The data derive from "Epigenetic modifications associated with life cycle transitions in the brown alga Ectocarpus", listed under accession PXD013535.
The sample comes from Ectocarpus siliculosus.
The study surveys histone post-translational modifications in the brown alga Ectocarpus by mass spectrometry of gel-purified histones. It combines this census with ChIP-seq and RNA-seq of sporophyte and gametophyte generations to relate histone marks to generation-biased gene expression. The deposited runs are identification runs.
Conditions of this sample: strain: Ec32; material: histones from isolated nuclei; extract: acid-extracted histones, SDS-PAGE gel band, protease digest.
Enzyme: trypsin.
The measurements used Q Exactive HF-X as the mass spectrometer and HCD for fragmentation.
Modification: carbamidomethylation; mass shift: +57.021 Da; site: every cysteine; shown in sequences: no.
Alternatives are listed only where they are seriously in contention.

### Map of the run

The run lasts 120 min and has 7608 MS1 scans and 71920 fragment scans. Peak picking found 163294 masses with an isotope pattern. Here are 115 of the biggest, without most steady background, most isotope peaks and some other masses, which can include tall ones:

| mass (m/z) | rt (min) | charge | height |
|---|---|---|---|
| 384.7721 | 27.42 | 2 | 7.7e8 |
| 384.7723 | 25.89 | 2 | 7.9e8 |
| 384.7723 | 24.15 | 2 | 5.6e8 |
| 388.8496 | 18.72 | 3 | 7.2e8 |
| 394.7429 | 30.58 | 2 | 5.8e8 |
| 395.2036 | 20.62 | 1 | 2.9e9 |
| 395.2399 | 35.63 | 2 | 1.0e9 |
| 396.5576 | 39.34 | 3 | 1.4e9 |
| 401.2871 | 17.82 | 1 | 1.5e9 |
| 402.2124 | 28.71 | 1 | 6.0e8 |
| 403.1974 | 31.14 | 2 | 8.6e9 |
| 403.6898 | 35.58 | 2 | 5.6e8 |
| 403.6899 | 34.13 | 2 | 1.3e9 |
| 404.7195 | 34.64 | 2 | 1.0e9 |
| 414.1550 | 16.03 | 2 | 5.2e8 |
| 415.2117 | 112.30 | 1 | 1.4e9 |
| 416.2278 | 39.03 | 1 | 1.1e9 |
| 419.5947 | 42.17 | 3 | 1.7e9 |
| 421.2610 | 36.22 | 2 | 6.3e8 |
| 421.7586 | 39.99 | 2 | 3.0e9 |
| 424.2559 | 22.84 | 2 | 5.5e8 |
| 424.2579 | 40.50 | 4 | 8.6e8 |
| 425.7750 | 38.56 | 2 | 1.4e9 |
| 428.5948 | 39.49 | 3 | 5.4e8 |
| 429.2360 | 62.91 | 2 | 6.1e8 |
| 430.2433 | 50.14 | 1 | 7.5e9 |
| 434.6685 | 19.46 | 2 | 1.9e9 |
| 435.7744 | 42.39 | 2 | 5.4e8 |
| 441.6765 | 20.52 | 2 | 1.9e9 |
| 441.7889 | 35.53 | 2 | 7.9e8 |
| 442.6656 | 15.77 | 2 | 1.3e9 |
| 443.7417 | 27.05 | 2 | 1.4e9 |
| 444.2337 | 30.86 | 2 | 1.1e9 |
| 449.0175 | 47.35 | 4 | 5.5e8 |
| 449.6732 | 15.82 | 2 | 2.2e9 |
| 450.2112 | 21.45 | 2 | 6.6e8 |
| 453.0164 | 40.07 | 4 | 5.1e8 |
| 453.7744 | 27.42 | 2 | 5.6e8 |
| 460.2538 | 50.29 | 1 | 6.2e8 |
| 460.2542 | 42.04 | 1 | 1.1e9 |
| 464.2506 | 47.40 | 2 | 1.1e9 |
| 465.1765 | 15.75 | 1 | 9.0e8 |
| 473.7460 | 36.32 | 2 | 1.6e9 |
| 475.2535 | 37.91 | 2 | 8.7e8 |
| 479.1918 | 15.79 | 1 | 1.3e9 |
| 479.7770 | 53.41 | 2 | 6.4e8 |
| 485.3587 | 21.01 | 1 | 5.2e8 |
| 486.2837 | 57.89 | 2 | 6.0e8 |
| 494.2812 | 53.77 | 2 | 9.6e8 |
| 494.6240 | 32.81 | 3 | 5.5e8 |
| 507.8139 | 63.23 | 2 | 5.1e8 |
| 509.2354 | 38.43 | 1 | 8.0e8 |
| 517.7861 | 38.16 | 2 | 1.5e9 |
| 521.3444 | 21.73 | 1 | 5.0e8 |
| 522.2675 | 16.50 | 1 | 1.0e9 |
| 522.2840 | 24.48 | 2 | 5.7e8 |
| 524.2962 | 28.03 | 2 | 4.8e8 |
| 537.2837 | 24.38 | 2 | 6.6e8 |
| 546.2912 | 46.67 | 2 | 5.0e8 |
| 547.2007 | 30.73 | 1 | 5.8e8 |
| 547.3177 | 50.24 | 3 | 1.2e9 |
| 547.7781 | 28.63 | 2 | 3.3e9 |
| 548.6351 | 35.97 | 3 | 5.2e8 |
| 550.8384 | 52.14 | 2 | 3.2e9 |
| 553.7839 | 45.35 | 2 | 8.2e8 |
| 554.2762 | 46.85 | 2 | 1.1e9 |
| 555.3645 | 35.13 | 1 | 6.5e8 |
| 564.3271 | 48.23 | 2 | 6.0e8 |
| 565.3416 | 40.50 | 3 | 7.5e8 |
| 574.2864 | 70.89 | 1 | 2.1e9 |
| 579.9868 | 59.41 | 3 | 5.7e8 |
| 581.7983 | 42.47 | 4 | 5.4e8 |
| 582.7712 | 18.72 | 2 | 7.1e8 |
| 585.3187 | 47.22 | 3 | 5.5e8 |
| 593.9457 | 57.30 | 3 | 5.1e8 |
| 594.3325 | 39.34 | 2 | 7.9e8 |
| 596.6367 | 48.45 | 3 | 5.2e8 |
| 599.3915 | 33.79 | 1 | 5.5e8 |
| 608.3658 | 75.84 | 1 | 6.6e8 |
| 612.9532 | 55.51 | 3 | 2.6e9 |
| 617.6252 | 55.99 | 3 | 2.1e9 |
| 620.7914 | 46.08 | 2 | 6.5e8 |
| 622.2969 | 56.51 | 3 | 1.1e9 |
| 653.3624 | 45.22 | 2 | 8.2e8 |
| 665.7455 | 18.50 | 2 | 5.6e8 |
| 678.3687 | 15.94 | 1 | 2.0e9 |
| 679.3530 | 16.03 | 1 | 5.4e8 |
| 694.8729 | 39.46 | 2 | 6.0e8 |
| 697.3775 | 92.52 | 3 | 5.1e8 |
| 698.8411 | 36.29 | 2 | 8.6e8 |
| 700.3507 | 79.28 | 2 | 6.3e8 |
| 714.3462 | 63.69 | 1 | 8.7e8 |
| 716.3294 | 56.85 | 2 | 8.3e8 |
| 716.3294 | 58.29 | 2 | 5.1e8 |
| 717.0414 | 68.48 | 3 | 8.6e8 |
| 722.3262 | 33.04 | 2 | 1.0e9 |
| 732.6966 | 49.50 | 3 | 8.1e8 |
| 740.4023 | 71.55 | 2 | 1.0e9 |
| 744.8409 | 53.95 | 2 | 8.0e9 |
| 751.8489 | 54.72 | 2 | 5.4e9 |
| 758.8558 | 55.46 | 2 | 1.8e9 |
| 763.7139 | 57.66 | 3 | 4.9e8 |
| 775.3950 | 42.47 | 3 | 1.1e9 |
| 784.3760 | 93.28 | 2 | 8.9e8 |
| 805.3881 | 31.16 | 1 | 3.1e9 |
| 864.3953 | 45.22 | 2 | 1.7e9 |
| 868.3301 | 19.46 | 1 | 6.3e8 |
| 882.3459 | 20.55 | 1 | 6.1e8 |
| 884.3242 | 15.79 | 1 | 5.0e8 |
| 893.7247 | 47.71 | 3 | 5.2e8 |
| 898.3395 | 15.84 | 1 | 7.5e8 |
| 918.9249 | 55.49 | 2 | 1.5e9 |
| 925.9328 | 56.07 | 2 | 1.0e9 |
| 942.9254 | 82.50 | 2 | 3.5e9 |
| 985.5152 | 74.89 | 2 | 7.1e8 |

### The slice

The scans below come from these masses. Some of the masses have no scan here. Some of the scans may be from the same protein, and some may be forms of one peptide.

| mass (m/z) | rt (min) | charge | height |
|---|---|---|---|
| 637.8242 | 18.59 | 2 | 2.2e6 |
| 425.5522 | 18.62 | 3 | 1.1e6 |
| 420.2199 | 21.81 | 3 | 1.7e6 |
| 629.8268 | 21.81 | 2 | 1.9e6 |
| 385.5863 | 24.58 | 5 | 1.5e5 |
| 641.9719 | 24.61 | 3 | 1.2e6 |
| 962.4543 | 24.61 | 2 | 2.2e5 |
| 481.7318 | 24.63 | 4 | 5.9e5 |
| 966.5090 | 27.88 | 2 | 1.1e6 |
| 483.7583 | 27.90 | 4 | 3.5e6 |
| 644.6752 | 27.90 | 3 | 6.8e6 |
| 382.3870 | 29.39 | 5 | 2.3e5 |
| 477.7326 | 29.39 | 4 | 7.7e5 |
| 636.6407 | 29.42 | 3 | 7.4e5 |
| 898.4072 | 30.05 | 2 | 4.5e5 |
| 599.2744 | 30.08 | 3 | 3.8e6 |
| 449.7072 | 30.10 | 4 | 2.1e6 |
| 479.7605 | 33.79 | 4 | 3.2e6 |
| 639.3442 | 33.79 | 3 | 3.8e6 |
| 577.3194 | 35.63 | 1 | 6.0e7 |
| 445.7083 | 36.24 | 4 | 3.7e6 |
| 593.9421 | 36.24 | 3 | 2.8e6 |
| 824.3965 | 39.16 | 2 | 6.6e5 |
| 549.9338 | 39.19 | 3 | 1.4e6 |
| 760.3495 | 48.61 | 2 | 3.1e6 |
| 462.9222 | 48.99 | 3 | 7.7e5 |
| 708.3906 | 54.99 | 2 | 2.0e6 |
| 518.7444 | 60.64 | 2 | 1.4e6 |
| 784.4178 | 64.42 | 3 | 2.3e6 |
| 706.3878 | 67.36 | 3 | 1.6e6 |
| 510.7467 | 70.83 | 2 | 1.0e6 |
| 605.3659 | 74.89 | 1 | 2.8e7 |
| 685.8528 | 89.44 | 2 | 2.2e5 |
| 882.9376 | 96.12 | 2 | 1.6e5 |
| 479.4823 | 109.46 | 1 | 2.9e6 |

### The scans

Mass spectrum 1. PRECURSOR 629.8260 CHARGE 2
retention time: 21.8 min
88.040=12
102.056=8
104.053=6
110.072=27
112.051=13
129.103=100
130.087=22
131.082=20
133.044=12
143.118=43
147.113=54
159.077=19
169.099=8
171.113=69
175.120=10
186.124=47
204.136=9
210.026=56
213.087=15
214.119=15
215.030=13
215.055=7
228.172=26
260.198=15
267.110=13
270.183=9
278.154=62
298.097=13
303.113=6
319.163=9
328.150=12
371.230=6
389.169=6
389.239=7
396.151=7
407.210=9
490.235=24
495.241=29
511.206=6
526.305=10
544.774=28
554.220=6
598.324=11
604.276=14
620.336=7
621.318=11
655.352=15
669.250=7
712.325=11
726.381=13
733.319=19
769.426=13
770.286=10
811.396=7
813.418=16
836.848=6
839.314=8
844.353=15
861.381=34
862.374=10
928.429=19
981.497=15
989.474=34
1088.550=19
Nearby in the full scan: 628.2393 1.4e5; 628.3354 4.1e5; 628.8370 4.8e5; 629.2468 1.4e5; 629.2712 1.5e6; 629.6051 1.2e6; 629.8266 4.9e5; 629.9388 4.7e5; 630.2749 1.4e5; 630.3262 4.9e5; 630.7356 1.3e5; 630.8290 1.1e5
Fragment assignments: imm(D) (88.04), imm(E) (102.06), imm(M) (104.05), y1-H2O (129.10), y1-NH3 (130.09), a2 (143.12), y1 (147.11), b2 (171.11), internal-PD (213.09), internal-VK (228.17), b3 (270.18), y2 (278.15), y4 (490.24), y8++ (495.24), y9++ (544.77), y5 (604.28), prec-NH3++ (621.32), y6 (733.32), b7 (769.43), y7-NH3 (844.35), y7 (861.38), b9 (981.50), y8 (989.47), y9 (1088.55)
Matches:
1. AVVKQENPDMK	99%
Protein: ATHMG (ARABIDOPSIS THALIANA HIGH MOBILITY GROUP) transcription factor (Esi_0159_0039, D7FLE3)
Probable co-eluting peptide: NVCHGSDSTDSAEHEIK [z=3] - b2 (214.12), y2 (260.20), y3 (389.24), b4 (511.21), y6 (726.38), b7 (770.29)

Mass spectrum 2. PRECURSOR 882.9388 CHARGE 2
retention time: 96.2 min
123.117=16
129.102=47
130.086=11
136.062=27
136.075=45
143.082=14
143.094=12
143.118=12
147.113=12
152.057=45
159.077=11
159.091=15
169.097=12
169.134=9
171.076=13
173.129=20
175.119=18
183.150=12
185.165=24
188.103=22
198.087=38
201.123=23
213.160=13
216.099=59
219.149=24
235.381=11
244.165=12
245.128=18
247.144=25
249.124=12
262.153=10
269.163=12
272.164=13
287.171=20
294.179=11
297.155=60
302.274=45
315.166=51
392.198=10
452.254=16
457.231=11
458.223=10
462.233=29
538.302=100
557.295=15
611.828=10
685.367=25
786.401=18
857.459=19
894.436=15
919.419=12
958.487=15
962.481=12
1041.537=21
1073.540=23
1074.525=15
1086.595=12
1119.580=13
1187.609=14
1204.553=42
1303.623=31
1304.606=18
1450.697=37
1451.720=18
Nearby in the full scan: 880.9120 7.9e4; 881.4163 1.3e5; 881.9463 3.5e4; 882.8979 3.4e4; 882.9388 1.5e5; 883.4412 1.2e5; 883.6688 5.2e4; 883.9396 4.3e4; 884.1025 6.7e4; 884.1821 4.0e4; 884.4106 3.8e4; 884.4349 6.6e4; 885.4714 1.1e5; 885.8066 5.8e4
Fragment assignments: y1-H2O (129.10), y1-NH3 (130.09), y1 (147.11), internal-TV-CO (173.13), a2 (188.10), b2-H2O (198.09), internal-TV (201.12), b2 (216.10), internal-VF-CO (219.15), internal-FP (245.13), internal-VF (247.14), internal-TF (249.12), a3 (287.17), y2 (294.18), b3-H2O (297.16), b3 (315.17), internal-FPF (392.20), b4 (462.23), y4 (538.30), y5 (685.37), y7 (857.46), y8 (958.49), y9 (1073.54), y10 (1204.55), y11 (1303.62), y12 (1450.70)
Matches:
1. NTVFVMDTATFPFFK	99%
Protein: Peptide-methionine (S)-S-oxide reductase (Esi_0004_0262, D8LMK2)

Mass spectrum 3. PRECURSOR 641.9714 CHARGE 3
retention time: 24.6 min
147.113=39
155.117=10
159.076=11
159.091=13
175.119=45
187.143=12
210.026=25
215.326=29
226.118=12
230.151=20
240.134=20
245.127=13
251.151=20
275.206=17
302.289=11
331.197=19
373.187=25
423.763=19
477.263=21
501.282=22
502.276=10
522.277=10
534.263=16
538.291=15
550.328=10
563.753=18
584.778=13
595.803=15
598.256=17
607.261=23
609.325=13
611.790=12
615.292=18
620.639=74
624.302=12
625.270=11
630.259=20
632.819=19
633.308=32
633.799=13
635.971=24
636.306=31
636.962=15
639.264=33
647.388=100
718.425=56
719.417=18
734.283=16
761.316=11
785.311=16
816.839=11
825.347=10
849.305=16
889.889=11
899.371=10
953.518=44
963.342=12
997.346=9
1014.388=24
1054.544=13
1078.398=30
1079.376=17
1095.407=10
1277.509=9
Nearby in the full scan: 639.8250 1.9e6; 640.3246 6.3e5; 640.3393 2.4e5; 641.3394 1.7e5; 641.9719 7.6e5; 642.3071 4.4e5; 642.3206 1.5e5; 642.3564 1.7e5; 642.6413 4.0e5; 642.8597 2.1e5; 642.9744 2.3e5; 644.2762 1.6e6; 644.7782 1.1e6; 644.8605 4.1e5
Fragment assignments: y1 (147.11), imm(W) (159.09), y2 (275.21), internal-PFQ (373.19), y7++ (423.76), y9++ (538.29), y4 (550.33), y10++ (595.80), b10-H2O++ (630.26), prec-H2O+++ (635.97), prec-NH3+++ (636.31), b10++ (639.26), y5 (647.39), y6 (718.43), b5 (734.28), b12++ (761.32), b6-CH4SO (785.31), b13-NH3++ (816.84), b13++ (825.35), b6 (849.31), b7 (963.34), b8-CH4SO (1014.39), b8 (1078.40), b10 (1277.51)
Matches:
1. WREM(ox)DDNDKAPFQKK	99%
Protein: ATHMG (ARABIDOPSIS THALIANA HIGH MOBILITY GROUP) transcription factor (Esi_0159_0039, D7FLE3)

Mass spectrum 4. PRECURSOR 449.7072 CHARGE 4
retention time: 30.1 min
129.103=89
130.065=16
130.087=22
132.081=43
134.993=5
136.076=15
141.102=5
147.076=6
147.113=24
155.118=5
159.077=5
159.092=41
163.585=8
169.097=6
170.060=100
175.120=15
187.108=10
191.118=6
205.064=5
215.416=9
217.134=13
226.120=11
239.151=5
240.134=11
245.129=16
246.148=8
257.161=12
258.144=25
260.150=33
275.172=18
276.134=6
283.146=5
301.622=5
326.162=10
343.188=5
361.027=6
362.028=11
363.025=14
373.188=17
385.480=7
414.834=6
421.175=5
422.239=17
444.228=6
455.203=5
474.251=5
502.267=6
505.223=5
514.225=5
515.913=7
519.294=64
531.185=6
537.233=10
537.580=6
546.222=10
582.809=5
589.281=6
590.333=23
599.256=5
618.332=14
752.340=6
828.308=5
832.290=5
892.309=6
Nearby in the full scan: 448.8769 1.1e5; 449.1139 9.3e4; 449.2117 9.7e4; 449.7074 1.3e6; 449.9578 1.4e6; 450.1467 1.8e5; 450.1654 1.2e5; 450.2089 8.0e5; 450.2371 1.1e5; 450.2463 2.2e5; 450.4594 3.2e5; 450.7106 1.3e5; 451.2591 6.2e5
Relative to scan 3, this peptide measures about 128.09 Da lighter. Shared peaks include that scan's y1. Shifted by that mass, divided by the ion's charge: scan 3's y4 to 422.24 (y3 here), y5 to 519.29 (y4 here), y6 to 590.33 (y5 here), y9++ to 474.25 (y8++ here).
Fragment assignments: y1-H2O (129.10), y1-NH3 (130.09), y1 (147.11), imm(W) (159.09), b2-NH3++ (163.59), y2-H2O (257.16), y2-NH3 (258.14), y4++ (260.15), y2 (275.17), b4-NH3++ (301.62), b2-NH3 (326.16), b2 (343.19), internal-PFQ (373.19), y3 (422.24), internal-APFQ (444.23), b3-NH3 (455.20), y8++ (474.25), y4-NH3 (502.27), y4 (519.29), b8-NH3++ (531.19), y10++ (589.28), y5 (590.33), b6-NH3 (832.29)
Matches:
1. WREM(ox)DDNDKAPFQK	99%
Protein: ATHMG (ARABIDOPSIS THALIANA HIGH MOBILITY GROUP) transcription factor (Esi_0159_0039, D7FLE3)

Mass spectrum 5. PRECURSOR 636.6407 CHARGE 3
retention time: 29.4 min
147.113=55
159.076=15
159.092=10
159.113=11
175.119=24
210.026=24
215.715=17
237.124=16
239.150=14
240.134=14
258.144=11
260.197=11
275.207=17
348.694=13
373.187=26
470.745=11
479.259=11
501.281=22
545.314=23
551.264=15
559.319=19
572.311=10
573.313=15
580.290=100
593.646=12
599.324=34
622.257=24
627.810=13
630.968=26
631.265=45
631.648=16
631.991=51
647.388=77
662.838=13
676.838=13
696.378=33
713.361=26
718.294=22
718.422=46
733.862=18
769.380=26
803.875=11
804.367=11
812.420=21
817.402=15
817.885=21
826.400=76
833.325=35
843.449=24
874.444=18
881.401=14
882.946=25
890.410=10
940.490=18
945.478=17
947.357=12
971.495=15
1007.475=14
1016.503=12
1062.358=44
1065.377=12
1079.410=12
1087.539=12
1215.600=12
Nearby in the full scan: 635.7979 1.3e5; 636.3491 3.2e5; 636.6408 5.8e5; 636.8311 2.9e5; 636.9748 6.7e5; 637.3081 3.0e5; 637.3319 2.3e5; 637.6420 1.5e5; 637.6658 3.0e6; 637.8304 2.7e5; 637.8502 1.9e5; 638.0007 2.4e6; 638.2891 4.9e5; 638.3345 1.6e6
Compared with scan 3, the neutral mass is about 15.99 Da lighter. Recurring here: scan 3's y1, y2, y5 and y6. Moved by the same mass, divided by the ion's charge: that scan's b5 to 718.29, b6 to 833.33, b7 to 947.36, b10++ to 631.27.
Fragment assignments: y1 (147.11), imm(W) (159.09), y2 (275.21), internal-PFQ (373.19), internal-PFQK (501.28), b10-H2O++ (622.26), prec-NH3+++ (630.97), b10++ (631.27), y5 (647.39), b5 (718.29), y6 (718.42), b6 (833.33), b14++ (881.40), b7 (947.36)
Matches:
1. WREMDDNDKAPFQKK	99%
Protein: ATHMG (ARABIDOPSIS THALIANA HIGH MOBILITY GROUP) transcription factor (Esi_0159_0039, D7FLE3)

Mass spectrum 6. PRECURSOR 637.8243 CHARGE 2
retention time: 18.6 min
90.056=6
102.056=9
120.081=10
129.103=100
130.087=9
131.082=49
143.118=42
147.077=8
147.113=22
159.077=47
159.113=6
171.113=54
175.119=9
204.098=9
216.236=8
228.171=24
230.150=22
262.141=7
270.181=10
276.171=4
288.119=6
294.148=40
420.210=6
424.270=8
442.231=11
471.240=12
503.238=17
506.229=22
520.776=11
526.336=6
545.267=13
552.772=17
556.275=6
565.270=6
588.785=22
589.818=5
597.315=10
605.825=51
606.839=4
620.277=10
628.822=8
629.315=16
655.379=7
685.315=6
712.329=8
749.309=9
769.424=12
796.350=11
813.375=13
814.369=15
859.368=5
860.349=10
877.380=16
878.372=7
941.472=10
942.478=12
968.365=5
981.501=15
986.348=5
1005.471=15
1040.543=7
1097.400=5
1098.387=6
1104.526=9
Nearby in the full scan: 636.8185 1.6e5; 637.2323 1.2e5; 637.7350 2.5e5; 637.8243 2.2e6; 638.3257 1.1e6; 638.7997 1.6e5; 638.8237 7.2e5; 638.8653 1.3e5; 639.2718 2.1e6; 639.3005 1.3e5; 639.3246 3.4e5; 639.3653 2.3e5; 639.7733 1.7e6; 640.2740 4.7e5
Relative to scan 1, the neutral mass is about 16.00 Da heavier. Recurring here: scan 1's b2, b3, b7, b9 and y1. Shifted by that mass: that scan's y2 to 294.15, y4 to 506.23, y5 to 620.28, y6 to 749.31, y7 to 877.38.
Fragment assignments: imm(E) (102.06), y1-H2O (129.10), y1-NH3 (130.09), a2 (143.12), y1 (147.11), b2 (171.11), y2-CH4SO (230.15), b3 (270.18), y2 (294.15), y4-CH4SO (442.23), y8-CH4SO++ (471.24), y8++ (503.24), y4 (506.23), y9-CH4SO++ (520.78), b5 (526.34), y9++ (552.77), y5-CH4SO (556.28), prec-CH4SO++ (605.83), y5 (620.28), prec-H2O++ (628.82), prec-NH3++ (629.32), b6 (655.38), y6-CH4SO (685.32), y6 (749.31), b7 (769.42), y7-CH4SO (813.38), y7-H2O (859.37), y7-NH3 (860.35), y7 (877.38), y8-CH4SO (941.47), y8-CH4SO iso1 (942.48), b9 (981.50), y8 (1005.47), y9-CH4SO (1040.54), y9 (1104.53)
Matches:
1. AVVKQENPDM(ox)K	99%
Protein: ATHMG (ARABIDOPSIS THALIANA HIGH MOBILITY GROUP) transcription factor (Esi_0159_0039, D7FLE3)

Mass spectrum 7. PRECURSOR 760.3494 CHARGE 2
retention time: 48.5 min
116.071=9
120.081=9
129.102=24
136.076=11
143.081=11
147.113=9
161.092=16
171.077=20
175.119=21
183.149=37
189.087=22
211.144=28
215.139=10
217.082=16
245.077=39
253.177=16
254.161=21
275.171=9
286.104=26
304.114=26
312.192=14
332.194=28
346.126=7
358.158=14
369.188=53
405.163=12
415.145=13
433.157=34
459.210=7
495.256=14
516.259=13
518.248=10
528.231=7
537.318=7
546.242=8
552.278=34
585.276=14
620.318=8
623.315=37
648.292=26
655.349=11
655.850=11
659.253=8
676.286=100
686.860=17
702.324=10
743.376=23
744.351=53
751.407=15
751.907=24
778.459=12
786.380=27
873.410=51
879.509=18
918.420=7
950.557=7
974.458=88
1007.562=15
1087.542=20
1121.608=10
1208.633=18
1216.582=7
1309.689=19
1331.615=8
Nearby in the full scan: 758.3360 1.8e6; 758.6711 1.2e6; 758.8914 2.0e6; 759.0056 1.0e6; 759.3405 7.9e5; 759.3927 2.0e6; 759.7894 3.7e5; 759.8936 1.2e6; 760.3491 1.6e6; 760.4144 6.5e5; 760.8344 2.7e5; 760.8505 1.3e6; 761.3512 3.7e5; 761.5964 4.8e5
Fragment assignments: y1-H2O (129.10), imm(Y) (136.08), y1 (147.11), a2 (161.09), b2-H2O (171.08), b2 (189.09), y3 (275.17), b3-H2O (286.10), b3 (304.11), y4 (332.19), internal-TDE (346.13), a4 (405.16), b4-H2O (415.15), b4 (433.16), internal-TDEL (459.21), y5 (495.26), a5 (518.25), b5-H2O (528.23), b5 (546.24), y6 (552.28), y7 (623.32), y8 (786.38), y9 (873.41), y10 (974.46), y11 (1087.54), y12 (1216.58), y13 (1331.62)
Matches:
1. STDELTSYAGYGGAK	99%
Protein: Peptide-methionine (S)-S-oxide reductase (Esi_0004_0262, D8LMK2)

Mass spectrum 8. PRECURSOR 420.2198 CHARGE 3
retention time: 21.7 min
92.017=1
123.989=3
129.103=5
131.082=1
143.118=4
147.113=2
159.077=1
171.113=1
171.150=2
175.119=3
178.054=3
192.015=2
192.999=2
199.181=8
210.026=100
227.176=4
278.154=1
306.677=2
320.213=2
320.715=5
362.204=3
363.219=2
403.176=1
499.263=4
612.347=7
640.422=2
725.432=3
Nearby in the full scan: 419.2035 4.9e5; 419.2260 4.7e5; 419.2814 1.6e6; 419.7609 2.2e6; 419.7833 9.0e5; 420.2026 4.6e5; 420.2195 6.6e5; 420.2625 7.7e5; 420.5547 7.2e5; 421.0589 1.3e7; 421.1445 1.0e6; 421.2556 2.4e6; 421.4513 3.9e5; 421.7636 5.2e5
The same neutral mass as scan 1, in a different charge state and at about the same time. Recurring here: that scan's b2, y1 and y2.
Fragment assignments: y1-H2O (129.10), a2 (143.12), y1 (147.11), b2 (171.11), y2 (278.15)
Matches:
1. AVVKQENPDMK	90%
Protein: ATHMG (ARABIDOPSIS THALIANA HIGH MOBILITY GROUP) transcription factor (Esi_0159_0039, D7FLE3)

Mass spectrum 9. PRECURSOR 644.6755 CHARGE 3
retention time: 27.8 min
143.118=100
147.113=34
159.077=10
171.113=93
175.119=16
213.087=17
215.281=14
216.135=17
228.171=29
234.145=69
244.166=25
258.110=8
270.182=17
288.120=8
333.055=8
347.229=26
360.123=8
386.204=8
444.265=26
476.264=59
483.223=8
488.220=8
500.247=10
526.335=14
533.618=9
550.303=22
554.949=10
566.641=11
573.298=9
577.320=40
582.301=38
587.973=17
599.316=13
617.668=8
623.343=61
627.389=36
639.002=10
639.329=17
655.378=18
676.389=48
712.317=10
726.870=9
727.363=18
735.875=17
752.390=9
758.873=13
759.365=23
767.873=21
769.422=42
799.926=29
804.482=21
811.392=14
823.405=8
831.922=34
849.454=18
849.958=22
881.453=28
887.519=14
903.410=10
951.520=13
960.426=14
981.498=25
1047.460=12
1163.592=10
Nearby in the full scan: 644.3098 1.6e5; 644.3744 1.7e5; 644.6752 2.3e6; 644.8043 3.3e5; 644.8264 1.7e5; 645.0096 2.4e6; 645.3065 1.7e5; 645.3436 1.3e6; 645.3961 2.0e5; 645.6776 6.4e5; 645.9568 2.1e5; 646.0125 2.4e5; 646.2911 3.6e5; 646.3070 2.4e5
Relative to scan 6, this peptide measures about 657.37 Da heavier. The peaks in common include scan 6's b2, b3, b5, b6, b7, b9 and y1. Shifted by that mass, divided by the ion's charge: scan 6's y2 to 951.52 (y8 here), y4 to 1163.59 (y10 here), y8++ to 831.92 (y14++ here), y9++ to 881.45 (y15++ here).
Fragment assignments: a2 (143.12), y1 (147.11), b2 (171.11), internal-PD (213.09), y2-H2O (216.14), internal-VK (228.17), y2 (234.15), internal-QE (258.11), b3 (270.18), y3 (347.23), internal-PDM(ox) (360.12), internal-KQE (386.20), internal-PDM(ox)K (488.22), internal-KQEN (500.25), b5 (526.34), y10-CH4SO++ (550.30), y14+++ (554.95), y10-H2O++ (573.30), y5 (577.32), y10++ (582.30), y15+++ (587.97), prec-CH4SO+++ (623.34), prec-NH3+++ (639.00), y11++ (639.33), b6 (655.38), y6 (676.39), y13-CH4SO++ (735.88), b7-NH3 (752.39), y13-H2O++ (758.87), y13-NH3++ (759.37), y13++ (767.87), b7 (769.42), y14-CH4SO++ (799.93), y7 (804.48), y14-NH3++ (823.41), y14++ (831.92), b8-NH3 (849.45), y15++ (881.45), y8-CH4SO (887.52), y8 (951.52), b9 (981.50), y10 (1163.59)
Matches:
1. AVVKQENPDM(ox)KVTEISK	99%
Protein: ATHMG (ARABIDOPSIS THALIANA HIGH MOBILITY GROUP) transcription factor (Esi_0159_0039, D7FLE3)

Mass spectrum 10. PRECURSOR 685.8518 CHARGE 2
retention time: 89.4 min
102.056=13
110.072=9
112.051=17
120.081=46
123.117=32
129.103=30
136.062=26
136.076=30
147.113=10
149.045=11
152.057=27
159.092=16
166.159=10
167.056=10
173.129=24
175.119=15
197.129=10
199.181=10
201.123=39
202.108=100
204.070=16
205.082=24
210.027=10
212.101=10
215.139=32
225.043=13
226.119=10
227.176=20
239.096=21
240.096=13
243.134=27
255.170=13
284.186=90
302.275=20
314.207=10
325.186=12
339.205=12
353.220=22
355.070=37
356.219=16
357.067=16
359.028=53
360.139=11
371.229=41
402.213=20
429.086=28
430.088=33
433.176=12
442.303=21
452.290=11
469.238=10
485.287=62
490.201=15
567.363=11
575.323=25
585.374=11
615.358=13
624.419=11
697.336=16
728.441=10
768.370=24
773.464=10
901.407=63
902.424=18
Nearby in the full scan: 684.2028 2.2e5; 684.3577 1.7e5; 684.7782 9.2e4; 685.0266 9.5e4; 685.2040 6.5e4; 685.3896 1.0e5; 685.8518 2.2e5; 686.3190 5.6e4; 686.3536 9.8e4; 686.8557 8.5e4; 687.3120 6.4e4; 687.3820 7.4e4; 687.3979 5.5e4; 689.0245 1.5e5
Fragment assignments: a2 (173.13), b2 (201.12), y2 (205.08), b3 (314.21), b4-H2O (353.22), b4 (371.23), y4 (433.18), b5-H2O (452.29), y5 (490.20), y10 (901.41)
Matches:
1. SLLGVPGGLSGPMAD	99%
Protein: Peptide-methionine (S)-S-oxide reductase (Esi_0004_0262, D8LMK2)

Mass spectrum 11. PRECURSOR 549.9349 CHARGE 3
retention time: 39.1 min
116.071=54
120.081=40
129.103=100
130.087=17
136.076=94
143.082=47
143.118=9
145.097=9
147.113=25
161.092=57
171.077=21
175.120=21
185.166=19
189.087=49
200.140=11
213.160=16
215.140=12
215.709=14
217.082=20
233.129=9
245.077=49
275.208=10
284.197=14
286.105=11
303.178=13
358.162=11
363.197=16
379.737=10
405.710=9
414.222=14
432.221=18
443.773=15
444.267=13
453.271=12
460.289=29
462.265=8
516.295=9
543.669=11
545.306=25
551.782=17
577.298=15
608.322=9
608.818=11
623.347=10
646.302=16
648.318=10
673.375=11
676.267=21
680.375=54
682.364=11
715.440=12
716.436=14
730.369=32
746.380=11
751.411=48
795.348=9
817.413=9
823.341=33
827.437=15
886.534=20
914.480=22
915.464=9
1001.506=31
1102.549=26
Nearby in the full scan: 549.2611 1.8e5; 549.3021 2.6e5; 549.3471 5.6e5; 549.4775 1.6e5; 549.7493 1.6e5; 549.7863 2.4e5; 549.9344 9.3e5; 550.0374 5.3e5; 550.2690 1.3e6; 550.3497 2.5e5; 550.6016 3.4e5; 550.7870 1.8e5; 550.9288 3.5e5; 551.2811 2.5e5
Compared with scan 7, this peptide measures about 128.10 Da heavier. The peaks in common include scan 7's b2 and y1. Shifted by that mass: that scan's y4 to 460.29 (y5 here), y5 to 623.35 (y6 here), y6 to 680.38 (y7 here), y7 to 751.41 (y8 here), y8 to 914.48 (y9 here).
Fragment assignments: y1-H2O (129.10), y1-NH3 (130.09), imm(Y) (136.08), y1 (147.11), a2 (161.09), b2-H2O (171.08), b2 (189.09), y2 (275.21), b3-H2O (286.11), internal-DEL (358.16), y5 (460.29), y11++ (551.78), y12++ (608.32), y6 (623.35), y7 (680.38), y8 (751.41), y9 (914.48), y10 (1001.51), y11 (1102.55)
Matches:
1. STDELTSYAGYGGAKK	99%
Protein: Peptide-methionine (S)-S-oxide reductase (Esi_0004_0262, D8LMK2)

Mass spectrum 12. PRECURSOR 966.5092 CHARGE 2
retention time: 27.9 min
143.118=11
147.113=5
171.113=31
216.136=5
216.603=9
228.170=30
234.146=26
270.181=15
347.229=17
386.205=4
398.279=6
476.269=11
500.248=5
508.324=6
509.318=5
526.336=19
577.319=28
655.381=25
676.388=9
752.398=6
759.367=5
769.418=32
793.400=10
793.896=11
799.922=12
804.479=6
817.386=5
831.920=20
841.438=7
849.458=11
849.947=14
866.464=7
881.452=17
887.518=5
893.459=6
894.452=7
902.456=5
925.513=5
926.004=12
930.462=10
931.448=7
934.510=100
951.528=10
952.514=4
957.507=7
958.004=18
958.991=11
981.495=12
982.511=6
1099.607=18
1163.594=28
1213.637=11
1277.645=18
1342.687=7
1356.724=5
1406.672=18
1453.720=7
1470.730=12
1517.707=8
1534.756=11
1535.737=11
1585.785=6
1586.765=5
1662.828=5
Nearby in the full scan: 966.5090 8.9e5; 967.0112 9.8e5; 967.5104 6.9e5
The same neutral mass as scan 9, in a different charge state and at about the same time. Shared peaks include scan 9's y3, y5, y6, y7, y8, y10, y14++ and y15++.
Fragment assignments: a2 (143.12), y1 (147.11), b2 (171.11), y2-H2O (216.14), internal-VK (228.17), y2 (234.15), b3 (270.18), y3 (347.23), internal-KQE (386.21), b4 (398.28), y4 (476.27), internal-KQEN (500.25), b5-H2O (508.32), b5-NH3 (509.32), b5 (526.34), y5 (577.32), b6 (655.38), y6 (676.39), b7-NH3 (752.40), y13-NH3++ (759.37), b7 (769.42), b14++ (793.40), b14++ iso1 (793.90), y14-CH4SO++ (799.92), y7 (804.48), y14++ (831.92), b15-NH3++ (841.44), b8-NH3 (849.46), b15++ (849.95), b8 (866.46), y15++ (881.45), y8-CH4SO (887.52), b16++ (893.46), prec-CH4SO++ (934.51), y8 (951.53), prec-H2O++ (957.51), prec-NH3++ (958.00), b9 (981.50), y10-CH4SO (1099.61), y10 (1163.59), y11-CH4SO (1213.64), y11 (1277.65), y12-CH4SO (1342.69), y12 (1406.67), y13-NH3 (1517.71), y13 (1534.76), b14 (1585.79), y14 (1662.83)
Matches:
1. AVVKQENPDM(ox)KVTEISK	99%
Protein: ATHMG (ARABIDOPSIS THALIANA HIGH MOBILITY GROUP) transcription factor (Esi_0159_0039, D7FLE3)

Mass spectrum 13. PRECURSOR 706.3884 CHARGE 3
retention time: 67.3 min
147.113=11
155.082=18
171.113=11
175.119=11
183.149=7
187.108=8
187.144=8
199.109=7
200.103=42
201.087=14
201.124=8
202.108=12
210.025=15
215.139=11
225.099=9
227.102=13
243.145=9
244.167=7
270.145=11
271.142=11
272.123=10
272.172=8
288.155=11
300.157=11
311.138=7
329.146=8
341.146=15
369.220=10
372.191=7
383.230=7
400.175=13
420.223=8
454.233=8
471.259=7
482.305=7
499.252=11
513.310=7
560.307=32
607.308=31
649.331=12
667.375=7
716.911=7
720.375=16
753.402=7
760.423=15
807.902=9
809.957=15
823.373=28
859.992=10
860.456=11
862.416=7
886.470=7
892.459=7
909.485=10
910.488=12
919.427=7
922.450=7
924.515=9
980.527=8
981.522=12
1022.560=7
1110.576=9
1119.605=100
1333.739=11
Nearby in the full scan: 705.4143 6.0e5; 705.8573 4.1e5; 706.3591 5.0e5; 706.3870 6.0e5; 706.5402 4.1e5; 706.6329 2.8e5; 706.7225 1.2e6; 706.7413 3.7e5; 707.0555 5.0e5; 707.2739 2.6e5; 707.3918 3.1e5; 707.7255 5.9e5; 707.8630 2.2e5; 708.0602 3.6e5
Fragment assignments: y1 (147.11), internal-VS (187.11), internal-TI-CO (187.14), internal-PE-CO (199.11), b3 (200.10), internal-AE (201.09), internal-VT (201.12), internal-TI (215.14), internal-PE (227.10), a4 (243.15), internal-SVT-H2O (270.15), b4 (271.14), internal-AAE (272.12), internal-SVT (288.16), internal-AEV (300.16), internal-GAAE (329.15), a6 (471.26), b6 (499.25), y10++ (560.31), y5 (607.31), y12++ (667.38), y13++ (716.91), y14++ (760.42), y15++ (809.96), b18-NH3++ (860.46), y9 (1022.56), y10 (1119.61), y12 (1333.74)
Matches:
1. AGAAEVVSVTIPSSKLPEFSK	99%
Protein: Peptide-methionine (S)-S-oxide reductase (Esi_0004_0262, D8LMK2)

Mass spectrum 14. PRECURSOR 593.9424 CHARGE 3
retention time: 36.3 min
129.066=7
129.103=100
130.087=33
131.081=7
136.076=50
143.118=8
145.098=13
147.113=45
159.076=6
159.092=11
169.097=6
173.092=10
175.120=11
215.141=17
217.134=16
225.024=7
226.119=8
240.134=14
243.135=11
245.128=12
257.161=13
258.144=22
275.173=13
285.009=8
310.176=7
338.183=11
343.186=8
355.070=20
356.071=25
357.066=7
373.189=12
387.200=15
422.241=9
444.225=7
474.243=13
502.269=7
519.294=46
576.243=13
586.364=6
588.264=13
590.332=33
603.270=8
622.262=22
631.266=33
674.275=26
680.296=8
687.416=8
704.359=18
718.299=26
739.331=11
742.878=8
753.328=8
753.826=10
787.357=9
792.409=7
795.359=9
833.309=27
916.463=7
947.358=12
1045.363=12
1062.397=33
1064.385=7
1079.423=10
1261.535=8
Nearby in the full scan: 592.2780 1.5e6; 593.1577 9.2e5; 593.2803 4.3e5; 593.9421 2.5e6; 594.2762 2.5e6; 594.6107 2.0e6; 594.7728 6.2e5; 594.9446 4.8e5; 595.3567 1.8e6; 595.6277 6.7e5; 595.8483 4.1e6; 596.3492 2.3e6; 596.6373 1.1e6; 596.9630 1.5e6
Against scan 4, the neutral mass is about 15.99 Da lighter. Shared peaks include that scan's b2, y1, y2, y3, y4, y5 and y8++.
Fragment assignments: y1-H2O (129.10), y1-NH3 (130.09), y1 (147.11), imm(W) (159.09), internal-AP (169.10), internal-PF-CO (217.13), internal-PF (245.13), y2-H2O (257.16), y2-NH3 (258.14), y2 (275.17), b2 (343.19), internal-PFQ (373.19), y3 (422.24), internal-APFQ (444.23), y8++ (474.24), y4-NH3 (502.27), y4 (519.29), prec-NH3+++ (588.26), y5 (590.33), b4 (603.27), b10-H2O++ (622.26), b10++ (631.27), b5 (718.30), b12++ (753.33), b12++ iso1 (753.83), b7 (947.36), b8-NH3 (1045.36), b8 (1062.40), b10 (1261.54)
Matches:
1. WREMDDNDKAPFQK	99%
Protein: ATHMG (ARABIDOPSIS THALIANA HIGH MOBILITY GROUP) transcription factor (Esi_0159_0039, D7FLE3)

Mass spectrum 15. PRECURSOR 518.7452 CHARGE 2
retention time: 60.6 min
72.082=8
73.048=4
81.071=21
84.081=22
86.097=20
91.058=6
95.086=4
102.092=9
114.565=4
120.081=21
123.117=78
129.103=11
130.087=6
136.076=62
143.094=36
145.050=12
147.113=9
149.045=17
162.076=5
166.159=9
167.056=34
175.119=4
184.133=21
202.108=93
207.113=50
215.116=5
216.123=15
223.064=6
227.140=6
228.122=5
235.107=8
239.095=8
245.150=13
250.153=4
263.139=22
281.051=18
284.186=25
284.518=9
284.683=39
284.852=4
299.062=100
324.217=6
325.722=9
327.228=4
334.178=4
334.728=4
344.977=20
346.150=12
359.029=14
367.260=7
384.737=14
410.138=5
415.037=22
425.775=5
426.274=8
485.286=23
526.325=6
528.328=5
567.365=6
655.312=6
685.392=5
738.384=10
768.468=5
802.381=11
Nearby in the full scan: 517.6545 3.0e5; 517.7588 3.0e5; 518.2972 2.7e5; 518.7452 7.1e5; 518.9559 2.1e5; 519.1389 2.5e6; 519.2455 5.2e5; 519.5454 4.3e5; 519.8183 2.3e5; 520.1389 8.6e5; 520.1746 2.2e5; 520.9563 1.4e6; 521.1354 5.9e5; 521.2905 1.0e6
Fragment assignments: imm(V) (72.08), imm(K-NH3) (84.08), imm(F) (120.08), y1-H2O (129.10), y1-NH3 (130.09), imm(Y) (136.08), y1 (147.11), a2 (207.11), b2 (235.11), y5 (655.31), y6-CH4SO (738.38), y6 (802.38)
Matches:
1. AYFDM(ox)FVK	90%
Protein: Peptide-methionine (S)-S-oxide reductase (Esi_0004_0262, D8LMK2)

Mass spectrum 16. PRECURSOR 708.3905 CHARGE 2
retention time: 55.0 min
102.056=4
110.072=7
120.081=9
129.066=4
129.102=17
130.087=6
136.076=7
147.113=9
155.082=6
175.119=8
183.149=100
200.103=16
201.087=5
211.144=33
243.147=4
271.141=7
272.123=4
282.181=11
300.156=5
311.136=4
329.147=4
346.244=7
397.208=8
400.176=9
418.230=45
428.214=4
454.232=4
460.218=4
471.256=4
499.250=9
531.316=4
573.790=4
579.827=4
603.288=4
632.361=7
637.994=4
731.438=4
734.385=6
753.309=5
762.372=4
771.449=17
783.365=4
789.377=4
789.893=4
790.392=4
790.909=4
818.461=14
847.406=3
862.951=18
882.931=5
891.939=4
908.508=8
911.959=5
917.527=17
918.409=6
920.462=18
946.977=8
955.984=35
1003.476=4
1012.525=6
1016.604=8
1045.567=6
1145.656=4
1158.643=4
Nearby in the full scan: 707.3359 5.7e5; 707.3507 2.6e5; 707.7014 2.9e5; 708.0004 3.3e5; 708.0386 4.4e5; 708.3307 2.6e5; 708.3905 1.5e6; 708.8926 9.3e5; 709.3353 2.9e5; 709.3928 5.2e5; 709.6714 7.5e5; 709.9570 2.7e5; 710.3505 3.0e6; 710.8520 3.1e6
Against scan 13, this peptide measures about 701.38 Da lighter. Shared peaks include scan 13's b3, b4, b6 and y1. Shifted by that mass: scan 13's y10 to 418.23 (y4 here), y12 to 632.36 (y6 here).
Fragment assignments: imm(E) (102.06), b2 (129.07), y1-H2O (129.10), y1-NH3 (130.09), y1 (147.11), b3 (200.10), a4 (243.15), b4 (271.14), internal-AAE (272.12), internal-AEV (300.16), internal-GAAE (329.15), y4 (418.23), a6 (471.26), b6 (499.25), y5 (531.32), y6 (632.36), y7 (731.44), y8 (818.46), y9 (917.53), y10 (1016.60), y11 (1145.66)
Matches:
1. AGAAEVVSVTIPSSK	99%
Protein: Peptide-methionine (S)-S-oxide reductase (Esi_0004_0262, D8LMK2)

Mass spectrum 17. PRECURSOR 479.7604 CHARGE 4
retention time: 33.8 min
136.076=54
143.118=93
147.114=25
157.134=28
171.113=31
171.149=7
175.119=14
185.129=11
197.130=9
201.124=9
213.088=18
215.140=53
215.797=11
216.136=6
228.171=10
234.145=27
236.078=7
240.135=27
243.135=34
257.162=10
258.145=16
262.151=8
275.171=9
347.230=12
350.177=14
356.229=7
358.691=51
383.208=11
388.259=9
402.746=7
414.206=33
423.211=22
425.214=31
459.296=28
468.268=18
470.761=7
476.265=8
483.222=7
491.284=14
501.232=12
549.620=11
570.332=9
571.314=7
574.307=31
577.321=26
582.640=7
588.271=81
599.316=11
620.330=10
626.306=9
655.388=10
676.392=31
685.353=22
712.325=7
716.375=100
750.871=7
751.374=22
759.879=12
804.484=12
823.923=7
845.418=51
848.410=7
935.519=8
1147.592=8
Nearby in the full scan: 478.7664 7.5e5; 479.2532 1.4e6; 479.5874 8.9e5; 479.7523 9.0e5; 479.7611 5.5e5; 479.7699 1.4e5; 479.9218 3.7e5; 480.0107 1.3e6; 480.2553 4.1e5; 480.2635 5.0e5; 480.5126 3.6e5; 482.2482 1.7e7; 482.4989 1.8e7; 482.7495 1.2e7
Relative to scan 12, the neutral mass is about 15.99 Da lighter. Shared peaks include scan 12's b2, y1, y2, y3, y5, y6 and y7. Moved by the same mass, divided by the ion's charge: scan 12's y8 to 935.52, y14++ to 823.92.
Fragment assignments: a2 (143.12), y1 (147.11), b2 (171.11), y2-H2O (216.14), y2 (234.15), y3 (347.23), internal-VKQ (356.23), y10+++ (383.21), y7++ (402.75), y8++ (468.27), y14+++ (549.62), y10++ (574.31), y5 (577.32), y15+++ (582.64), y6 (676.39), y13-H2O++ (750.87), y13-NH3++ (751.37), y13++ (759.88), y7 (804.48), y14++ (823.92), y8 (935.52)
Matches:
1. AVVKQENPDMKVTEISK	99%
Protein: ATHMG (ARABIDOPSIS THALIANA HIGH MOBILITY GROUP) transcription factor (Esi_0159_0039, D7FLE3)

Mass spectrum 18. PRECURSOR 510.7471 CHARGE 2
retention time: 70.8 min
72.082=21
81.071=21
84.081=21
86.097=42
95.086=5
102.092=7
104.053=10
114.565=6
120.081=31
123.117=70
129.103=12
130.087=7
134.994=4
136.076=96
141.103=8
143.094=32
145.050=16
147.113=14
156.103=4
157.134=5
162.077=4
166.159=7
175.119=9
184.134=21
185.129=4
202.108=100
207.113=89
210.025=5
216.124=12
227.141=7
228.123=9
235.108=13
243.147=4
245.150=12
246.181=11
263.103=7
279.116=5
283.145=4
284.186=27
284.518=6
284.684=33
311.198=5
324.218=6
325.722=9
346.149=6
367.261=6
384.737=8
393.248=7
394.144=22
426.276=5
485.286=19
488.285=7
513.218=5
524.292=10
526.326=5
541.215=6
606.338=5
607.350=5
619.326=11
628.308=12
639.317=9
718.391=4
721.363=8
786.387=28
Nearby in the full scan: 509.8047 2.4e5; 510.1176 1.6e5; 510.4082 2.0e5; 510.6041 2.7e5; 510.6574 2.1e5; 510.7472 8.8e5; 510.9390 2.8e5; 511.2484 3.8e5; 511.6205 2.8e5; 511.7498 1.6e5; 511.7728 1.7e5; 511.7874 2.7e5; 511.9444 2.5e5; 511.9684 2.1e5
Relative to scan 15, the neutral mass is about 16.00 Da lighter. The peaks in common include that scan's b2 and y1. Shifted by that mass: that scan's y5 to 639.32, y6 to 786.39.
Fragment assignments: imm(V) (72.08), imm(K-NH3) (84.08), imm(M) (104.05), imm(F) (120.08), y1-H2O (129.10), y1-NH3 (130.09), imm(Y) (136.08), y1 (147.11), a2 (207.11), b2 (235.11), y2 (246.18), y3 (393.25), internal-FDM (394.14), y4 (524.29), internal-FDMF (541.22), y5 (639.32), y6 (786.39)
Matches:
1. AYFDMFVK	99%
Protein: Peptide-methionine (S)-S-oxide reductase (Esi_0004_0262, D8LMK2)

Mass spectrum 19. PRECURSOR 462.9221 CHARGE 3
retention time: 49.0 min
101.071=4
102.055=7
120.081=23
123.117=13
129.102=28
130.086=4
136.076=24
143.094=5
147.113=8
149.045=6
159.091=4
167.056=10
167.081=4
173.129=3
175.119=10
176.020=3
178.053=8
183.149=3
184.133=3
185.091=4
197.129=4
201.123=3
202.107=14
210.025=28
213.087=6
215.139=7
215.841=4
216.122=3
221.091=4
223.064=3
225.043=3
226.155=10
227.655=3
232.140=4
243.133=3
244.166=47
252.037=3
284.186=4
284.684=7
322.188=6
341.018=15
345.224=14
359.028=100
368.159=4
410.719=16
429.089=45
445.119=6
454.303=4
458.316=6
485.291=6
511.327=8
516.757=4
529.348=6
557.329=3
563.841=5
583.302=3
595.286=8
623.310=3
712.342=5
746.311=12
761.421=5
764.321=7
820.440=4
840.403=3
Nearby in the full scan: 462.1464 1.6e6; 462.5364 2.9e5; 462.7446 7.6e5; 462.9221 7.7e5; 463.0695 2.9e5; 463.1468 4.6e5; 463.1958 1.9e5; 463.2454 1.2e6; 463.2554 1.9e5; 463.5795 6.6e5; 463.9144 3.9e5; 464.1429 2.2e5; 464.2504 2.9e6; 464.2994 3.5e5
Fragment assignments: imm(Q) (101.07), a1 (102.06), y1 (175.12), y2 (232.14), y3 (345.22), y4 (458.32), y5 (529.35), y10++ (563.84), b5-H2O (583.30), b6-H2O (712.34), b7-H2O (840.40)
Matches:
1. EMIRAEQAILGR	90%
Protein: Peptide-methionine (S)-S-oxide reductase (Esi_0004_0262, D8LMK2)

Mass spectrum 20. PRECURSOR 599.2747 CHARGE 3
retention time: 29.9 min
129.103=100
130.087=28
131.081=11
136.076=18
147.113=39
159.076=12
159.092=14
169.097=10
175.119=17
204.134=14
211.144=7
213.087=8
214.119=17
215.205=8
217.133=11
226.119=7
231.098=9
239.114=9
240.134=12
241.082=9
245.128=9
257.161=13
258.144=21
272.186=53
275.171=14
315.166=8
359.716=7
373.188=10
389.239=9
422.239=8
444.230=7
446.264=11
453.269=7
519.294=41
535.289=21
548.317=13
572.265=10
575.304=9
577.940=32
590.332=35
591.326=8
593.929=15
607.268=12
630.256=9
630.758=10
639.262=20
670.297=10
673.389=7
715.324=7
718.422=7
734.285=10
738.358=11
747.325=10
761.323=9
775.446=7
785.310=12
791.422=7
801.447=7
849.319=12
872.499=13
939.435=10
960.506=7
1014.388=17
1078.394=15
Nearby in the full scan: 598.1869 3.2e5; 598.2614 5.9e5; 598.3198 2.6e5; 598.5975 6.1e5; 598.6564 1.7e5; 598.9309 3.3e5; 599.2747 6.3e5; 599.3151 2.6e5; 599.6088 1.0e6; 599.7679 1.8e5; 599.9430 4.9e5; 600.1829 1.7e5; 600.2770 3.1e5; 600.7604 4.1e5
Same neutral mass as scan 4, at another charge and at about the same time. Shared peaks include that scan's y1, y2, y3, y4 and y5.
Fragment assignments: y1-H2O (129.10), y1-NH3 (130.09), y1 (147.11), imm(W) (159.09), y2-H2O (257.16), y2-NH3 (258.14), y2 (275.17), internal-DKA (315.17), y6++ (359.72), internal-PFQ (373.19), y3 (422.24), a3 (444.23), y4 (519.29), prec-CH4SO+++ (577.94), y5 (590.33), b10-H2O++ (630.26), b10-NH3++ (630.76), b10++ (639.26), b5-CH4SO (670.30), y6 (718.42), b5 (734.29), b12++ (761.32), b6 (849.32), b8-CH4SO (1014.39), b8 (1078.39)
Matches:
1. WREM(ox)DDNDKAPFQK	99%
Protein: ATHMG (ARABIDOPSIS THALIANA HIGH MOBILITY GROUP) transcription factor (Esi_0159_0039, D7FLE3)

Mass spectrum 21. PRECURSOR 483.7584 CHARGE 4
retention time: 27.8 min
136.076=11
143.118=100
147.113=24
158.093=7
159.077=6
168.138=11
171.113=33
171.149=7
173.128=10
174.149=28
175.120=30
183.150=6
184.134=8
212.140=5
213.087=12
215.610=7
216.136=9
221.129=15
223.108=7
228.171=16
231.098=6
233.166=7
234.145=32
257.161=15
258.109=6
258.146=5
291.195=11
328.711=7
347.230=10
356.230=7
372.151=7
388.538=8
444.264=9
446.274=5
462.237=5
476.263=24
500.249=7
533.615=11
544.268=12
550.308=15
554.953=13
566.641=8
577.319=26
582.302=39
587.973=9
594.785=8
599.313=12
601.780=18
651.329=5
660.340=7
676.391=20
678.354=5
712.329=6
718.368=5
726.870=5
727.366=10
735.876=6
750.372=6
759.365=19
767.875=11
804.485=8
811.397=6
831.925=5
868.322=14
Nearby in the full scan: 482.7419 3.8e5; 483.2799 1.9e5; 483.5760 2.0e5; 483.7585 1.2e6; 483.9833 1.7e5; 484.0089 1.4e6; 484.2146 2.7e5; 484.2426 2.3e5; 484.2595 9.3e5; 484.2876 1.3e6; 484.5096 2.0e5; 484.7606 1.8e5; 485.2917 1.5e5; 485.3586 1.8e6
Same neutral mass as scan 9, in a different charge state and at about the same time. Recurring here: that scan's y5, y6, y7, y10++, y13++, y14++, y14+++ and y15+++.
Fragment assignments: a2 (143.12), y1 (147.11), b2 (171.11), internal-PD (213.09), y2-H2O (216.14), internal-VK (228.17), internal-TE (231.10), y2 (234.15), internal-KQ (257.16), internal-QE (258.11), y3 (347.23), internal-VKQ (356.23), internal-QEN (372.15), y10+++ (388.54), internal-KQEN (500.25), y10-CH4SO++ (550.31), y14+++ (554.95), y5 (577.32), y10++ (582.30), y15+++ (587.97), y6 (676.39), b12++ (678.35), y13-CH4SO++ (735.88), y13-NH3++ (759.37), y13++ (767.88), y7 (804.49), y14++ (831.93)
Matches:
1. AVVKQENPDM(ox)KVTEISK	99%
Protein: ATHMG (ARABIDOPSIS THALIANA HIGH MOBILITY GROUP) transcription factor (Esi_0159_0039, D7FLE3)

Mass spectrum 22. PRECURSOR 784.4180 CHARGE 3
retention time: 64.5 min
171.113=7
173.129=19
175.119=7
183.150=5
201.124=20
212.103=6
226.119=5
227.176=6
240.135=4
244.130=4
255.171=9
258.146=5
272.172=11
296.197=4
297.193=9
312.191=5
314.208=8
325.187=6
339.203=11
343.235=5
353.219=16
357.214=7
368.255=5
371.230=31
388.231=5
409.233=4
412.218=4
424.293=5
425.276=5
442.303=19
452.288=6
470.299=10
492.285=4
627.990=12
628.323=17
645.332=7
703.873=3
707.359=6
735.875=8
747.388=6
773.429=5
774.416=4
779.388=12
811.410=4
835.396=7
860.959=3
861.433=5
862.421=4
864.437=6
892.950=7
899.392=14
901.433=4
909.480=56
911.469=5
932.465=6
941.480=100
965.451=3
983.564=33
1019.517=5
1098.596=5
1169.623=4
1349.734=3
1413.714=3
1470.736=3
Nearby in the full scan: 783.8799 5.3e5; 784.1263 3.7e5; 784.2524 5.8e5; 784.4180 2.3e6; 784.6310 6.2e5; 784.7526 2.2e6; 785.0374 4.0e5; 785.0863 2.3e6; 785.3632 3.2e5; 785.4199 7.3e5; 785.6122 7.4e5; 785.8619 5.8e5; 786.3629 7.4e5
Relative to scan 10, this peptide measures about 980.54 Da heavier. The peaks in common include that scan's b2, b3 and b4. Moved by the same mass: scan 10's y4 to 1413.71 (y13 here), y5 to 1470.74 (y14 here).
Fragment assignments: internal-LG (171.11), a2 (173.13), y1 (175.12), b2 (201.12), internal-PGG (212.10), internal-LL (227.18), internal-GLS-H2O (240.14), internal-GLS (258.15), b3-H2O (296.20), b3 (314.21), internal-PGGL (325.19), a4 (343.24), b4-H2O (353.22), b4 (371.23), y4 (388.23), internal-PGGLS (412.22), a5 (442.30), b5-H2O (452.29), b5 (470.30), y9++ (492.29), y6 (645.33), y14-CH4SO++ (703.87), y13++ (707.36), y14++ (735.88), y15-CH4SO++ (747.39), y7 (773.43), y15++ (779.39), y18-CH4SO++ (860.96), y17++ (864.44), y18++ (892.95), b19-NH3++ (909.48), y19-H2O++ (932.47), y19++ (941.48), y9 (983.56), y21++ (1019.52), y10 (1098.60), y11 (1169.62), y13 (1413.71), y14 (1470.74)
Matches:
1. SLLGVPGGLSGPM(ox)ADPIKQEAAAR	99%
Protein: Peptide-methionine (S)-S-oxide reductase (Esi_0004_0262, D8LMK2)

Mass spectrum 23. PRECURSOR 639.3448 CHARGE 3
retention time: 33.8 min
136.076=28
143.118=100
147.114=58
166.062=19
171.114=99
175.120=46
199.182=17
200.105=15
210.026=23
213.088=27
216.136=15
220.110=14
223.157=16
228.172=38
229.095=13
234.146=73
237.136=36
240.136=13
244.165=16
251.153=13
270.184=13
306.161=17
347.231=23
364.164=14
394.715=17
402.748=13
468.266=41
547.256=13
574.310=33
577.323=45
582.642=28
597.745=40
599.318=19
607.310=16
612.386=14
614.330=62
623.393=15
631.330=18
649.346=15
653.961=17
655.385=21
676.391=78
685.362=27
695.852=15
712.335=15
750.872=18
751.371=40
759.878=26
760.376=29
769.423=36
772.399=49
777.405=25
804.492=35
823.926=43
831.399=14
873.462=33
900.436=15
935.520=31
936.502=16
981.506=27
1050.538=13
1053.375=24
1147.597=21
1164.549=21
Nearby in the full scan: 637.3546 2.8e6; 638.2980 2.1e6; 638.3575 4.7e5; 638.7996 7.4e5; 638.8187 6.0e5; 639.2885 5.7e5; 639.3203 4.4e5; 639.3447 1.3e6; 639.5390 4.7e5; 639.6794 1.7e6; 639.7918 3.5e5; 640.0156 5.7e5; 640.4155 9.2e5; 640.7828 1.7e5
Same neutral mass as scan 17, at another charge and at about the same time. Shared peaks include that scan's y7, y7++, y8, y8++, y10++, y13++, y14++ and y15+++.
Fragment assignments: a2 (143.12), y1 (147.11), b2 (171.11), internal-PD (213.09), y2-H2O (216.14), internal-VK (228.17), y2 (234.15), b3 (270.18), y3 (347.23), y7++ (402.75), y8++ (468.27), y10++ (574.31), y5 (577.32), y15+++ (582.64), y11++ (631.33), b6 (655.39), y6 (676.39), y12++ (695.85), y13-H2O++ (750.87), y13-NH3++ (751.37), y13++ (759.88), y13++ iso1 (760.38), b7 (769.42), y7 (804.49), y14++ (823.93), y15++ (873.46), y8 (935.52), b9 (981.51), y10 (1147.60)
Matches:
1. AVVKQENPDMKVTEISK	99%
Protein: ATHMG (ARABIDOPSIS THALIANA HIGH MOBILITY GROUP) transcription factor (Esi_0159_0039, D7FLE3)

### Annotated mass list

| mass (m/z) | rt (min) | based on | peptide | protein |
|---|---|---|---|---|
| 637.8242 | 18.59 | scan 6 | AVVKQENPDM(ox)K | ATHMG (ARABIDOPSIS THALIANA HIGH MOBILITY GROUP) transcription factor (D7FLE3) |
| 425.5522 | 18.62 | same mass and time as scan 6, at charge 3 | AVVKQENPDM(ox)K | ATHMG (ARABIDOPSIS THALIANA HIGH MOBILITY GROUP) transcription factor (D7FLE3) |
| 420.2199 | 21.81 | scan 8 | AVVKQENPDMK | ATHMG (ARABIDOPSIS THALIANA HIGH MOBILITY GROUP) transcription factor (D7FLE3) |
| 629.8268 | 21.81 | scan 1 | AVVKQENPDMK | ATHMG (ARABIDOPSIS THALIANA HIGH MOBILITY GROUP) transcription factor (D7FLE3) |
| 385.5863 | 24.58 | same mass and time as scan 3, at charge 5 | WREM(ox)DDNDKAPFQKK | ATHMG (ARABIDOPSIS THALIANA HIGH MOBILITY GROUP) transcription factor (D7FLE3) |
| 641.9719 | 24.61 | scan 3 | WREM(ox)DDNDKAPFQKK | ATHMG (ARABIDOPSIS THALIANA HIGH MOBILITY GROUP) transcription factor (D7FLE3) |
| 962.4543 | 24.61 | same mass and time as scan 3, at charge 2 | WREM(ox)DDNDKAPFQKK | ATHMG (ARABIDOPSIS THALIANA HIGH MOBILITY GROUP) transcription factor (D7FLE3) |
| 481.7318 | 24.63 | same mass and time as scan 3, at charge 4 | WREM(ox)DDNDKAPFQKK | ATHMG (ARABIDOPSIS THALIANA HIGH MOBILITY GROUP) transcription factor (D7FLE3) |
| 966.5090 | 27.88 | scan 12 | AVVKQENPDM(ox)KVTEISK | ATHMG (ARABIDOPSIS THALIANA HIGH MOBILITY GROUP) transcription factor (D7FLE3) |
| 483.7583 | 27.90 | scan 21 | AVVKQENPDM(ox)KVTEISK | ATHMG (ARABIDOPSIS THALIANA HIGH MOBILITY GROUP) transcription factor (D7FLE3) |
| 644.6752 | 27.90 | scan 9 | AVVKQENPDM(ox)KVTEISK | ATHMG (ARABIDOPSIS THALIANA HIGH MOBILITY GROUP) transcription factor (D7FLE3) |
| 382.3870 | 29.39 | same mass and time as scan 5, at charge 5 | WREMDDNDKAPFQKK | ATHMG (ARABIDOPSIS THALIANA HIGH MOBILITY GROUP) transcription factor (D7FLE3) |
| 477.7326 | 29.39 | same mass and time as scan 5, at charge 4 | WREMDDNDKAPFQKK | ATHMG (ARABIDOPSIS THALIANA HIGH MOBILITY GROUP) transcription factor (D7FLE3) |
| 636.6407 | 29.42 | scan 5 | WREMDDNDKAPFQKK | ATHMG (ARABIDOPSIS THALIANA HIGH MOBILITY GROUP) transcription factor (D7FLE3) |
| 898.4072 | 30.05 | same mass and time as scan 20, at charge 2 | WREM(ox)DDNDKAPFQK | ATHMG (ARABIDOPSIS THALIANA HIGH MOBILITY GROUP) transcription factor (D7FLE3) |
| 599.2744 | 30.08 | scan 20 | WREM(ox)DDNDKAPFQK | ATHMG (ARABIDOPSIS THALIANA HIGH MOBILITY GROUP) transcription factor (D7FLE3) |
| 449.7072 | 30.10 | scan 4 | WREM(ox)DDNDKAPFQK | ATHMG (ARABIDOPSIS THALIANA HIGH MOBILITY GROUP) transcription factor (D7FLE3) |
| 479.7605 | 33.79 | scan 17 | AVVKQENPDMKVTEISK | ATHMG (ARABIDOPSIS THALIANA HIGH MOBILITY GROUP) transcription factor (D7FLE3) |
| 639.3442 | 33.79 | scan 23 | AVVKQENPDMKVTEISK | ATHMG (ARABIDOPSIS THALIANA HIGH MOBILITY GROUP) transcription factor (D7FLE3) |
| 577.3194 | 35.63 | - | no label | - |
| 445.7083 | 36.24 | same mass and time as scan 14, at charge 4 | WREMDDNDKAPFQK | ATHMG (ARABIDOPSIS THALIANA HIGH MOBILITY GROUP) transcription factor (D7FLE3) |
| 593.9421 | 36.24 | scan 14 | WREMDDNDKAPFQK | ATHMG (ARABIDOPSIS THALIANA HIGH MOBILITY GROUP) transcription factor (D7FLE3) |
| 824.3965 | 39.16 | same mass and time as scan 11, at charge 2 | STDELTSYAGYGGAKK | Peptide-methionine (S)-S-oxide reductase (D8LMK2) |
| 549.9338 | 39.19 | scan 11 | STDELTSYAGYGGAKK | Peptide-methionine (S)-S-oxide reductase (D8LMK2) |
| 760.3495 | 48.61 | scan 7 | STDELTSYAGYGGAK | Peptide-methionine (S)-S-oxide reductase (D8LMK2) |
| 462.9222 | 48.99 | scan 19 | EMIRAEQAILGR | Peptide-methionine (S)-S-oxide reductase (D8LMK2) |
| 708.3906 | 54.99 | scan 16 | AGAAEVVSVTIPSSK | Peptide-methionine (S)-S-oxide reductase (D8LMK2) |
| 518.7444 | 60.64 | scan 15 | AYFDM(ox)FVK | Peptide-methionine (S)-S-oxide reductase (D8LMK2) |
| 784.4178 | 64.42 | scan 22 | SLLGVPGGLSGPM(ox)ADPIKQEAAAR | Peptide-methionine (S)-S-oxide reductase (D8LMK2) |
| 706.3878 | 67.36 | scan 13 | AGAAEVVSVTIPSSKLPEFSK | Peptide-methionine (S)-S-oxide reductase (D8LMK2) |
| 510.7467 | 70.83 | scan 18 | AYFDMFVK | Peptide-methionine (S)-S-oxide reductase (D8LMK2) |
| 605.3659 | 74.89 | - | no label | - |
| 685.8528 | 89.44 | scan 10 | SLLGVPGGLSGPMAD | Peptide-methionine (S)-S-oxide reductase (D8LMK2) |
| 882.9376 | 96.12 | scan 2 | NTVFVMDTATFPFFK | Peptide-methionine (S)-S-oxide reductase (D8LMK2) |
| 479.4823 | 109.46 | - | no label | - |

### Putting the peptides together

- Scans 1, 3, 4, 5, 6, 8, 9, 12, 14, 17, 20, 21 and 23: 4 peptides of ATHMG (ARABIDOPSIS THALIANA HIGH MOBILITY GROUP) transcription factor (Esi_0159_0039, D7FLE3). These scans cover residues 9-25 and 31-45 of its 84 residues.
- Scans 2, 7, 10, 11, 13, 15, 16, 18, 19 and 22: 9 peptides of Peptide-methionine (S)-S-oxide reductase (Esi_0004_0262, D8LMK2). These scans cover residues 98-125, 146-174, 198-221 and 239-253 of its 295 residues.